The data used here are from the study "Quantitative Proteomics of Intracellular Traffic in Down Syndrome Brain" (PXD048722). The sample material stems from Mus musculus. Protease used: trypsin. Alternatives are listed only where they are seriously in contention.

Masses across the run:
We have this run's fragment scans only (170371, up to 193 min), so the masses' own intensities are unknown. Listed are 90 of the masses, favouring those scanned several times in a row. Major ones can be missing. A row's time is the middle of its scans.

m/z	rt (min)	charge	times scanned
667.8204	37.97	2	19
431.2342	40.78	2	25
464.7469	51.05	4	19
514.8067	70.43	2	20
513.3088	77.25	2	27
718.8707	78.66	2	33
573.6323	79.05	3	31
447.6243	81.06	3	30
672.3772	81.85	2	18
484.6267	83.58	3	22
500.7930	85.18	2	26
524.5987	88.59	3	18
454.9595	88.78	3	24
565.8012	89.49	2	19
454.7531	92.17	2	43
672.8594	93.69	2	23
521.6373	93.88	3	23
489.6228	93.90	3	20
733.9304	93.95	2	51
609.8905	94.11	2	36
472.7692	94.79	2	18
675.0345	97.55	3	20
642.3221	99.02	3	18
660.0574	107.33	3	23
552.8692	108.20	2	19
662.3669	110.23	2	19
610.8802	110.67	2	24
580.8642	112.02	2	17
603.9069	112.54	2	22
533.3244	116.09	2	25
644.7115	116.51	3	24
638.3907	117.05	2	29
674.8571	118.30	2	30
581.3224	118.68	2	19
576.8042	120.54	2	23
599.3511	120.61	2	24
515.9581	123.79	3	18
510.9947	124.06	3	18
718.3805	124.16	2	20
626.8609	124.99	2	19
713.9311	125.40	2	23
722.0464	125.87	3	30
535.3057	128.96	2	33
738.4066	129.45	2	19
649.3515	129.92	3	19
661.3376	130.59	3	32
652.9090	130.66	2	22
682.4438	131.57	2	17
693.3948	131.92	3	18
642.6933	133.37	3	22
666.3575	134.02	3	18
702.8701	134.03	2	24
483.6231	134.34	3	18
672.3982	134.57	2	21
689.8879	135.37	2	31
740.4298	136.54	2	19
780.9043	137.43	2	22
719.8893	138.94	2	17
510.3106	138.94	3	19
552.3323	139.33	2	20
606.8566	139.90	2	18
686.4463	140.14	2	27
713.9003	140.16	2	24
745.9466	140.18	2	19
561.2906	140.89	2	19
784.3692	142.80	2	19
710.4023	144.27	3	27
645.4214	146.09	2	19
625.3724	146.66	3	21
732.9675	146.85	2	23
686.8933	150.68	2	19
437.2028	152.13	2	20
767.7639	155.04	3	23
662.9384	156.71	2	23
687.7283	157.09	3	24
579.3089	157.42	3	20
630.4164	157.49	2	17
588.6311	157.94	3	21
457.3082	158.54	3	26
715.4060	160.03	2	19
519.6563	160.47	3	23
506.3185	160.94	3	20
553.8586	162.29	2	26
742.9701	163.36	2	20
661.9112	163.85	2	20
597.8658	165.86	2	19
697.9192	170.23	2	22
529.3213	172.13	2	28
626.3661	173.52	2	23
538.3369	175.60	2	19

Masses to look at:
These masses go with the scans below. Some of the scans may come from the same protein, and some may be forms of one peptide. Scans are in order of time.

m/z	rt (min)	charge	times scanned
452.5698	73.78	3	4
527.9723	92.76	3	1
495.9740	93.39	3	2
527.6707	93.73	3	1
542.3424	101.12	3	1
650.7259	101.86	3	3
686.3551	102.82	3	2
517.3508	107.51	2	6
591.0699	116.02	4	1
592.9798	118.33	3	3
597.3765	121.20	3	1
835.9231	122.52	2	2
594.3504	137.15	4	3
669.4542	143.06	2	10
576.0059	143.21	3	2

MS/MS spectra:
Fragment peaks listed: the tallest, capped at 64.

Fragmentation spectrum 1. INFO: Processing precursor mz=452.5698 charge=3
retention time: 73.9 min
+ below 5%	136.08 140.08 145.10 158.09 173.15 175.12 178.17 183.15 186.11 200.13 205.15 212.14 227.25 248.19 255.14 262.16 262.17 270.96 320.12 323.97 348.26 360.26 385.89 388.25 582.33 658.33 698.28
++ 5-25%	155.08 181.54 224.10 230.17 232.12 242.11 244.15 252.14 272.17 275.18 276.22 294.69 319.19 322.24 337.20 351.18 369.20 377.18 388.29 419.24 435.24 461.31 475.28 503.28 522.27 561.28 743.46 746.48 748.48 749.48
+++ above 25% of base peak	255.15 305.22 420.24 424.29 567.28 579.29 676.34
Peptide candidates:
1) [TMTpro]-DM[Oxidation]LPGSYPR - firm
Annotated peaks: immonium Y 136.08, internal PG 155.08, y1-17 158.09, y1 175.12, internal PGS-18 224.10, internal PGS 242.11, y2-17 255.15, y2 272.17, intact tag 305.22, b1 420.24, y3 435.24, b2-64 503.28, y4 522.27, y5-18 561.28, b2 567.28, y5 579.29, y6-18 658.33, y6 676.34

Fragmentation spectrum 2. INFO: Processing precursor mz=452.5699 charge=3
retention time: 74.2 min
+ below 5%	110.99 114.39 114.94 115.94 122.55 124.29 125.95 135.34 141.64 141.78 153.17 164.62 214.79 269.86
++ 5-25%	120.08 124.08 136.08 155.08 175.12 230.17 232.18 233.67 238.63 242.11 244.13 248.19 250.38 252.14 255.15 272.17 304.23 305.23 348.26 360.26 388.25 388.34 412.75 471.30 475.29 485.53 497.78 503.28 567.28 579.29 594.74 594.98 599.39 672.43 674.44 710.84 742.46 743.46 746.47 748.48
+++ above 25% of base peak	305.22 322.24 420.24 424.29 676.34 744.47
Same precursor as scan 1 and at about the same time. The peaks in common include that scan's b1, b2, y1, y2, y5 and y6.
Peptide candidates:
1) [TMTpro]-DM[Oxidation]LPGSYPR - firm
Annotated peaks: immonium Y 136.08, y1 175.12, internal PGS 242.11, y2-17 255.15, y2 272.17, intact tag 305.22, b1 420.24, b2-64 503.28, b2 567.28, y5 579.29, y6 676.34

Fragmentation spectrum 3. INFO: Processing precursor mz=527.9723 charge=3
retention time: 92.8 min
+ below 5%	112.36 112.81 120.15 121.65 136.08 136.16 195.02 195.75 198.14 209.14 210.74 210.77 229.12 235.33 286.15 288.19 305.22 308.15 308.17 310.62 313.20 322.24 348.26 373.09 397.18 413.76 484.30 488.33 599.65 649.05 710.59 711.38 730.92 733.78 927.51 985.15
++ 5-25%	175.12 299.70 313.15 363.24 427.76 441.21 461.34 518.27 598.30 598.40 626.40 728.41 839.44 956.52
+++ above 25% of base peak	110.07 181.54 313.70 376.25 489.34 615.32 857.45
Peptide candidates:
1) [TMTpro]-ALHVELPSQQR - firm
Annotated peaks: immonium H 110.07, y1 175.12, internal VE 229.12, y2-17 286.15, intact tag 305.22, y5^2 308.17, internal PSQ 313.15, b3^2 313.70, a1 348.26, b4^2 363.24, b1 376.25, b5^2 427.76, internal PSQQ 441.21, a2 461.34, b6^2 484.30, b2 489.34, y4 518.27, y5-17 598.30, a3 598.40, y5 615.32, b3 626.40, y6-17 711.38, y6 728.41, y7-18 839.44, y7 857.45, y8 956.52

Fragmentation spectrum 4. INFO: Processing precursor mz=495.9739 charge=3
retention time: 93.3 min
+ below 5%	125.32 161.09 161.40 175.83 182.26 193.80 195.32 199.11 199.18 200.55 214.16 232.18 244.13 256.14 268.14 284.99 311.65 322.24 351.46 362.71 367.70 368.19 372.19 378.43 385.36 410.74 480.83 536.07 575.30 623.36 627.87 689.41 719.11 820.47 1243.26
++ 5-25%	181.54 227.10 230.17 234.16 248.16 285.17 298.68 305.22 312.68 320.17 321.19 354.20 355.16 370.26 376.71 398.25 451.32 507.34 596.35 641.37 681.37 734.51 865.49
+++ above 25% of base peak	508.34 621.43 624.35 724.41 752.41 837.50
Peptide candidates:
1) AGRIPEQILGK[TMTpro] - firm
Annotated peaks: internal PE-28 199.11, internal PE 227.10, b5^2 248.16, b3-17 268.14, b3 285.17, intact tag 305.22, b6^2 312.68, internal PEQ 355.16, b7-18^2 367.70, b7-17^2 368.19, a4 370.26, b7^2 376.71, b4 398.25, y1 451.32, y2 508.34, a6 596.35, y3 621.43, b6 624.35, a7 724.41, y4 734.51, b7 752.41, a8 837.50, b8 865.49

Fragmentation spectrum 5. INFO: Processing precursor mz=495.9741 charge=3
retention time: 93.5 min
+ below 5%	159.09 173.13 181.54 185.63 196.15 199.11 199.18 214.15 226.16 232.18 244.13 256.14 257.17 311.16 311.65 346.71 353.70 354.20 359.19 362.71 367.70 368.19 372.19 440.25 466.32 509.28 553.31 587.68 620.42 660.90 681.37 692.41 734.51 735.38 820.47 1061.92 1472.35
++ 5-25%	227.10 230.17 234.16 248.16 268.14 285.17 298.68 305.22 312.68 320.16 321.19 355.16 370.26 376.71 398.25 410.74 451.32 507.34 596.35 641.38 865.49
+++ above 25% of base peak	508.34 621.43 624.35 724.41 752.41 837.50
Same precursor as scan 4 and at about the same time. The peaks in common include that scan's b6^2, b7, b7^2, b8, y1, y2, y3 and y4.
Peptide candidates:
1) AGRIPEQILGK[TMTpro] - firm
Annotated peaks: internal PE-28 199.11, y1^2 226.16, internal PE 227.10, b5^2 248.16, a3 257.17, b3-17 268.14, b3 285.17, intact tag 305.22, b6^2 312.68, internal PEQ 355.16, b7-18^2 367.70, b7-17^2 368.19, a4 370.26, b7^2 376.71, b4 398.25, y1 451.32, y2 508.34, a6 596.35, y3 621.43, b6 624.35, a7 724.41, y4 734.51, b7-17 735.38, b7 752.41, a8 837.50, b8 865.49

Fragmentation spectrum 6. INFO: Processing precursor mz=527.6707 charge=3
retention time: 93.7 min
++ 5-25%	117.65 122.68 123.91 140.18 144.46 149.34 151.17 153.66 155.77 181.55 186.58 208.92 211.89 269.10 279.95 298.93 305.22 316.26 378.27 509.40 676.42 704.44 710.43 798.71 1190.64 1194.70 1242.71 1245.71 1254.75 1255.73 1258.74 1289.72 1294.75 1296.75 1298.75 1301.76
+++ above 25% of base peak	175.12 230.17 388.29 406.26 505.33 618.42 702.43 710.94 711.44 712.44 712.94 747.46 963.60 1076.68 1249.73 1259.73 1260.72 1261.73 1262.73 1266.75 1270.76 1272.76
Peptide candidates:
1) [TMTpro]-TVIELK[TMTpro]NR - fair
Annotated peaks: y1 175.12, intact tag 305.22, a1 378.27, b1 406.26, b2 505.33, b3 618.42, y3-17 704.44, b4 747.46, y5 963.60, y6 1076.68

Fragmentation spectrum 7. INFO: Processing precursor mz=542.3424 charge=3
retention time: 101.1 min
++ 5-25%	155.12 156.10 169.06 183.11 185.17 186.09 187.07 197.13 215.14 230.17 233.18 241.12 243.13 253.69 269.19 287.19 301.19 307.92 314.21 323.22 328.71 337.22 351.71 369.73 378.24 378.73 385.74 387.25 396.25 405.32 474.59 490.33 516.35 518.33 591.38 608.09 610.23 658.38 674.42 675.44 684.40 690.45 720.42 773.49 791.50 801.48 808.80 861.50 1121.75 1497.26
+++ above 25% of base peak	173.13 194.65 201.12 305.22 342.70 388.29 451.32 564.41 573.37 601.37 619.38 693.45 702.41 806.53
Peptide candidates:
1) EGK[TMTpro]TVIELK[TMTpro] - firm
Annotated peaks: b2-18 169.06, internal TV-28 173.13, internal TV-18 183.11, b2 187.07, internal TV 201.12, internal IE-28 215.14, internal IE 243.13, b3-18^2 301.19, intact tag 305.22, internal TVI 314.21, b4-18^2 351.71, y1 451.32, internal GK[TMTpro] 490.33, y2 564.41, a3 591.38, b3-18 601.37, b3 619.38, y3-18 675.44, internal GK[TMTpro]TV 690.45, y3 693.45, b4-18 702.41, b4 720.42, b5-18 801.48, y4 806.53

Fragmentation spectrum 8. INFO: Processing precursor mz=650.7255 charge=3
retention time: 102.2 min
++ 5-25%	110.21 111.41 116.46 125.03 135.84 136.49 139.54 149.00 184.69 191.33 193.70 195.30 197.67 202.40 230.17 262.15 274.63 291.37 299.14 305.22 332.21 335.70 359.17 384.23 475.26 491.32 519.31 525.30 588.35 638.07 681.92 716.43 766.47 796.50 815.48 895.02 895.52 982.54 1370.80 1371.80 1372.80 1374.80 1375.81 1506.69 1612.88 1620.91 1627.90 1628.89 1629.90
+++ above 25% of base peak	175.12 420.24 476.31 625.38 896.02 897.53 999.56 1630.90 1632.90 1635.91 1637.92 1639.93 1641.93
Peptide candidates:
1) [TMTpro]-DVK[TMTpro]PSNILVNSR - firm
Annotated peaks: y1 175.12, y2 262.15, internal PSN 299.14, intact tag 305.22, y3-17 359.17, b1 420.24, y4 475.26, b3^2 476.31, a2 491.32, b2 519.31, internal PSNIL 525.30, y5 588.35, b6^2 625.38, b7^2 681.92, y10^2 716.43, y7 815.48, y9-17 982.54, y9 999.56

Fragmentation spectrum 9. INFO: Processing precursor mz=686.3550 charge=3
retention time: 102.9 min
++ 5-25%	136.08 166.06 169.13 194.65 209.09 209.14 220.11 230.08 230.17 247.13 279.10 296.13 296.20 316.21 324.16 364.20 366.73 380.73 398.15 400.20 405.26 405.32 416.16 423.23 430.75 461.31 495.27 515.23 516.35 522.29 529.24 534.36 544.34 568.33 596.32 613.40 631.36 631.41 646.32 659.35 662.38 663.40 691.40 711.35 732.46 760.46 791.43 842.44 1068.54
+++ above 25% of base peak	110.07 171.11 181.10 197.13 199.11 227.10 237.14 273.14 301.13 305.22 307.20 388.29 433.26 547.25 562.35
Peptide candidates:
1) GGDPTK[TMTpro]EPEPVVHYDI - good
Annotated peaks: immonium H 110.07, immonium Y 136.08, b3 230.08, y2 247.13, intact tag 305.22, b6^2 430.75, b7^2 495.27, y4-18 529.24, y4 547.25, y5 646.32, y7 842.44, y9 1068.54

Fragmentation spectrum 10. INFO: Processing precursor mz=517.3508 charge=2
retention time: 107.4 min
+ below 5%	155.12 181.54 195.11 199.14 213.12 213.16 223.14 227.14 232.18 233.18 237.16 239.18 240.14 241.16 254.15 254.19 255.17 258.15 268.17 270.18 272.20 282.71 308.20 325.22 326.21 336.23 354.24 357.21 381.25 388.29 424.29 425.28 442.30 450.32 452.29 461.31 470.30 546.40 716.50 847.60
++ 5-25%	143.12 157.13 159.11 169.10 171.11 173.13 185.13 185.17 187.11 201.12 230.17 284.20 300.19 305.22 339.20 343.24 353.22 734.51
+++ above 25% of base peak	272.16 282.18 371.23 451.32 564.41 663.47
Peptide candidates:
1) VSIAVIK[TMTpro] - firm
Annotated peaks: internal AV-28 143.12, internal IA-28 157.13, a2 159.11, b2-18 169.10, internal AV 171.11, internal SI-28 173.13, internal IA 185.13, internal VI-28 185.17, b2 187.11, internal SI 201.12, internal VI 213.16, internal SIA-18 254.15, internal SIA 272.16, a3 272.20, b3-18 282.18, internal IAV 284.20, b3 300.19, intact tag 305.22, a4 343.24, b4-18 353.22, b4 371.23, a5 442.30, y1 451.32, b5-18 452.29, b5 470.30, y2-18 546.40, y2 564.41, y3 663.47, y4-18 716.50, y4 734.51, y5 847.60

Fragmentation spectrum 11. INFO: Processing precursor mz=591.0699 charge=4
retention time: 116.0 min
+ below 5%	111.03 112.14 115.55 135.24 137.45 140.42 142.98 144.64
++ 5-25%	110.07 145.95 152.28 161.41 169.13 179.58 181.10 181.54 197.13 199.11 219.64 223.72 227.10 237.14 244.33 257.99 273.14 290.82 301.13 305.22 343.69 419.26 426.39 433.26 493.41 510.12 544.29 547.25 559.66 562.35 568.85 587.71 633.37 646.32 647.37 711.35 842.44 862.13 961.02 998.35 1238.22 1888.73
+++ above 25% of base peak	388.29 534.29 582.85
Relative to scan 9, the neutral mass is about 304.21 Da heavier. The peaks in common include that scan's y4, y5 and y7. Shifted by that mass, divided by the ion's charge: that scan's b3 to 534.29, b6^2 to 582.85, b7^2 to 647.37.
Peptide candidates:
1) [TMTpro]-GGDPTK[TMTpro]EPEPVVHYDI - good
Annotated peaks: immonium H 110.07, intact tag 305.22, b2 419.26, internal PVVH 433.26, b3 534.29, y4 547.25, b6^2 582.85, y5 646.32, b7^2 647.37, internal PVVHYD 711.35, y7 842.44

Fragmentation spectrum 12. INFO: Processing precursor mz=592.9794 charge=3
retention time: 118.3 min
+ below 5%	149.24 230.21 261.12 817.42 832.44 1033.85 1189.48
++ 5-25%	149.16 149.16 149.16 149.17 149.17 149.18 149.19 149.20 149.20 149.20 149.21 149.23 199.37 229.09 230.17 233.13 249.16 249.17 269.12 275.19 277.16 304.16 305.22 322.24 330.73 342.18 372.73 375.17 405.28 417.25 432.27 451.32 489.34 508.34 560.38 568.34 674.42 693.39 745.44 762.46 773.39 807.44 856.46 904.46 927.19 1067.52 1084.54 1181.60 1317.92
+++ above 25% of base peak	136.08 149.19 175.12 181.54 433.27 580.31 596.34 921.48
Peptide candidates:
1) [TMTpro]-QYPYNNLYLER - firm
Annotated peaks: immonium Y 136.08, y1 175.12, internal NN 229.09, internal YP-28 233.13, internal LY-28 249.16, internal YP 261.12, internal LY 277.16, y2 304.16, intact tag 305.22, internal NNL 342.18, internal PYN 375.17, a1 405.28, y3 417.25, b1 433.27, a2 568.34, y4 580.31, b2 596.34, b3 693.39, y6 807.44, b4 856.46, y7-17 904.46, y7 921.48, b6-17 1067.52, b6 1084.54, y9 1181.60

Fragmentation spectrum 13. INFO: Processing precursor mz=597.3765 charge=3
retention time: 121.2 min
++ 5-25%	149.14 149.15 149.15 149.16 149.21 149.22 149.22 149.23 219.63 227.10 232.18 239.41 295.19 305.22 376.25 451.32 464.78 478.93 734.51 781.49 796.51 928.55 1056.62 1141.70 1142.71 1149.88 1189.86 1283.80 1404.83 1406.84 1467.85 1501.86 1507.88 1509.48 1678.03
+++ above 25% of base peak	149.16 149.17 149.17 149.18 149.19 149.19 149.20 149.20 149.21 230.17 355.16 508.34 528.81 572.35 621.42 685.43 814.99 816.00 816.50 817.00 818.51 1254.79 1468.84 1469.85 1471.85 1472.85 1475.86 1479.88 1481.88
Against scan 5, the neutral mass is about 304.21 Da heavier. The peaks in common include scan 5's y1, y2, y3 and y4. Moved by the same mass, divided by the ion's charge: that scan's b6 to 928.55, b6^2 to 464.78, b7 to 1056.62, b7^2 to 528.81.
Peptide candidates:
1) [TMTpro]-AGRIPEQILGK[TMTpro] - firm
Annotated peaks: b3^2 295.19, intact tag 305.22, b1 376.25, y1 451.32, b6^2 464.78, y2 508.34, b7^2 528.81, b3-17 572.35, y3 621.42, b4-17 685.43, y4 734.51, b6 928.55, b7 1056.62

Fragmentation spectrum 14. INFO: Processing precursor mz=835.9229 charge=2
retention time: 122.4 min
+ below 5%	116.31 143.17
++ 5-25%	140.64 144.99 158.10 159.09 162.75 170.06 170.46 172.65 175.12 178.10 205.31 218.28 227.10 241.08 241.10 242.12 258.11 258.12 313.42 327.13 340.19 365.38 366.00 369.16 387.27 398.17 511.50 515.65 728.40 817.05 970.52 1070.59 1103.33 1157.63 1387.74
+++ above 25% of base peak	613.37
Peptide candidates: no confident match

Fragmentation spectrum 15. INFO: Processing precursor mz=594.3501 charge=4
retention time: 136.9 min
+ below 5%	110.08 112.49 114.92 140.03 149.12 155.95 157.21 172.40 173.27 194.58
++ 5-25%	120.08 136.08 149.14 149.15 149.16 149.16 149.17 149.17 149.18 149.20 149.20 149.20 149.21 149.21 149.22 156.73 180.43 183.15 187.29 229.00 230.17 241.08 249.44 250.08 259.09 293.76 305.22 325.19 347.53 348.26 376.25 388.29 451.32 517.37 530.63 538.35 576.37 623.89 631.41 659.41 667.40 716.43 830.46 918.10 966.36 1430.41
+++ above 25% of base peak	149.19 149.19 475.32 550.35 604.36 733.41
Peptide candidates:
1) [TMTpro]-AVEEPLNAFK[TMTpro]ESK[TMTpro] - firm
Annotated peaks: immonium F 120.08, internal EE-18 241.08, internal EE 259.09, intact tag 305.22, internal PLN 325.19, a1 348.26, b1 376.25, y1 451.32, b2 475.32, y2 538.35, y4^2 550.35, a3 576.37, b3 604.36, y5^2 623.89, y6^2 659.41, y3 667.40, y7^2 716.43, b4 733.41, b5 830.46

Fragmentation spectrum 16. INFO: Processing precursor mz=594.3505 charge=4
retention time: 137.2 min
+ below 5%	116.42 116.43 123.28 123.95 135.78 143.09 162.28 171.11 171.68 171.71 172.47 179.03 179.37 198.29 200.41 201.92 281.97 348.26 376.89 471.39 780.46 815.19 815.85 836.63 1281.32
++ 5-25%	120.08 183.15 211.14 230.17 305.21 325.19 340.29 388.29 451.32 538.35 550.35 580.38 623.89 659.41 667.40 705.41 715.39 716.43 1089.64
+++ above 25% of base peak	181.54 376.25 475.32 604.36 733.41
The same precursor as scan 15 and at about the same time. The peaks in common include scan 15's b4, y1, y2, y3, y4^2, y5^2, y6^2 and y7^2.
Peptide candidates:
1) [TMTpro]-AVEEPLNAFK[TMTpro]ESK[TMTpro] - firm
Annotated peaks: immonium F 120.08, internal PL-28 183.15, internal PL 211.14, intact tag 305.21, internal PLN 325.19, a1 348.26, b1 376.25, y1 451.32, b2 475.32, y2 538.35, y4^2 550.35, internal FK[TMTpro] 580.38, b3 604.36, y5^2 623.89, y6^2 659.41, y3 667.40, a4 705.41, b4-18 715.39, y7^2 716.43, b4 733.41, internal AFK[TMTpro]E 780.46

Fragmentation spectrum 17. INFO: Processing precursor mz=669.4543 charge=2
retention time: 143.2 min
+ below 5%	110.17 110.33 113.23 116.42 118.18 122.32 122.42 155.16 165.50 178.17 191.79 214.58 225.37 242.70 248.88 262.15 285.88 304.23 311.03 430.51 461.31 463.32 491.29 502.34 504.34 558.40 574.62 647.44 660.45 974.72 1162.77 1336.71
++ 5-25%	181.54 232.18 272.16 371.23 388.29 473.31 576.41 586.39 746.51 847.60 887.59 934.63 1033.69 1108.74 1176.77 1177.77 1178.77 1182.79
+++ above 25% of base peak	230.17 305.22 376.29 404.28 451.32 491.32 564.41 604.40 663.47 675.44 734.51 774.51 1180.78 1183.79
Against scan 10, this peptide measures about 304.21 Da heavier. Shared peaks include scan 10's y1, y2, y3, y4 and y5. Shifted by that mass: scan 10's b2 to 491.32, b3 to 604.40, b4 to 675.44, b5 to 774.51.
Peptide candidates:
1) [TMTpro]-VSIAVIK[TMTpro] - firm
Annotated peaks: internal SIA 272.16, intact tag 305.22, internal SIAV 371.23, a1 376.29, b1 404.28, y1 451.32, a2 463.32, b2-18 473.31, b2 491.32, y2 564.41, a3 576.41, b3-18 586.39, b3 604.40, a4 647.44, precursor-18^2 660.45, y3 663.47, b4 675.44, y4 734.51, a5 746.51, b5 774.51, y5 847.60, b6 887.59, y6 934.63

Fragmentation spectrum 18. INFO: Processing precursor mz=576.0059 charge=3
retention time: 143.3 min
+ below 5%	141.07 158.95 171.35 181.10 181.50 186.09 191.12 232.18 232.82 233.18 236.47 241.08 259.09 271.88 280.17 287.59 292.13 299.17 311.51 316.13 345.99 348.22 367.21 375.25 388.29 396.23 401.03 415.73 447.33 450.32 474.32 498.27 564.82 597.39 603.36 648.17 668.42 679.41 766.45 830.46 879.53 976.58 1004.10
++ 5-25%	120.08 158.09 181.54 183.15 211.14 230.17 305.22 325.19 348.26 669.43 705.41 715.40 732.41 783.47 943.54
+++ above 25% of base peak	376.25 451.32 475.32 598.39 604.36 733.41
Against scan 15, the neutral mass is about 648.38 Da lighter. The peaks in common include that scan's b1, b2, b3, b4, b5 and y1.
Peptide candidates:
1) [TMTpro]-AVEEPLNAFK[TMTpro] - firm
Annotated peaks: immonium F 120.08, internal NA-28 158.09, internal PL-28 183.15, internal NA 186.09, internal PL 211.14, internal EE-18 241.08, internal EE 259.09, internal LNA 299.17, intact tag 305.22, internal PLN 325.19, a1 348.26, b1 376.25, internal PLNA 396.23, a2 447.33, y1 451.32, b2 475.32, y2 598.39, b3 604.36, y3 669.43, a4 705.41, b4-18 715.40, b4 733.41, y4-17 766.45, y4 783.47, b5 830.46, y5-17 879.53, b6 943.54, y6-17 976.58

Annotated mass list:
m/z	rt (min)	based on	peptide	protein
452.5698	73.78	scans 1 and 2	[TMTpro]-DM[Oxidation]LPGSYPR	Ndufb8
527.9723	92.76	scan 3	[TMTpro]-ALHVELPSQQR	Uvrag
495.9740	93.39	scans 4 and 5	AGRIPEQILGK[TMTpro]	Map2k1
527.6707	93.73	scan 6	[TMTpro]-TVIELK[TMTpro]NR (uncertain)	Cd47, if the peptide is right
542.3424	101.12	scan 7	EGK[TMTpro]TVIELK[TMTpro]	Cd47
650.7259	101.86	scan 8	[TMTpro]-DVK[TMTpro]PSNILVNSR	Map2k1 (or a close relative)
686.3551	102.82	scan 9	GGDPTK[TMTpro]EPEPVVHYDI	Ndufb8
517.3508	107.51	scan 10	VSIAVIK[TMTpro]	Map2k1
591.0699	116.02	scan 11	[TMTpro]-GGDPTK[TMTpro]EPEPVVHYDI	Ndufb8
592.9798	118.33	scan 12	[TMTpro]-QYPYNNLYLER	Ndufb8
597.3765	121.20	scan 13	[TMTpro]-AGRIPEQILGK[TMTpro]	Map2k1
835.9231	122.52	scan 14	not assigned	-
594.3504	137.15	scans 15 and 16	[TMTpro]-AVEEPLNAFK[TMTpro]ESK[TMTpro]	Cd47
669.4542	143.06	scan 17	[TMTpro]-VSIAVIK[TMTpro]	Map2k1
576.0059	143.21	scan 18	[TMTpro]-AVEEPLNAFK[TMTpro]	Cd47

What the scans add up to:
- Scans 1, 2, 9, 11 and 12: 3 peptides of NADH dehydrogenase [ubiquinone] 1 beta subcomplex subunit 8, mitochondrial (Ndufb8, Q9D6J5). These scans cover residues 35-43 and 160-186 of its 186 residues.
- Scans 4, 5, 8, 10, 13 and 17: 3 peptides of Dual specificity mitogen-activated protein kinase kinase 1 (Map2k1, P31938). These scans cover residues 158-175 and 190-201 of its 393 residues. 1 of the peptides could also come from a close relative.
- Scans 7, 15, 16 and 18: 3 peptides of Leukocyte surface antigen CD47 (Cd47, A0A2R8W6P0). These scans cover residues 120-128 and 324-336 of its 342 residues. Scan 6 may belong here too.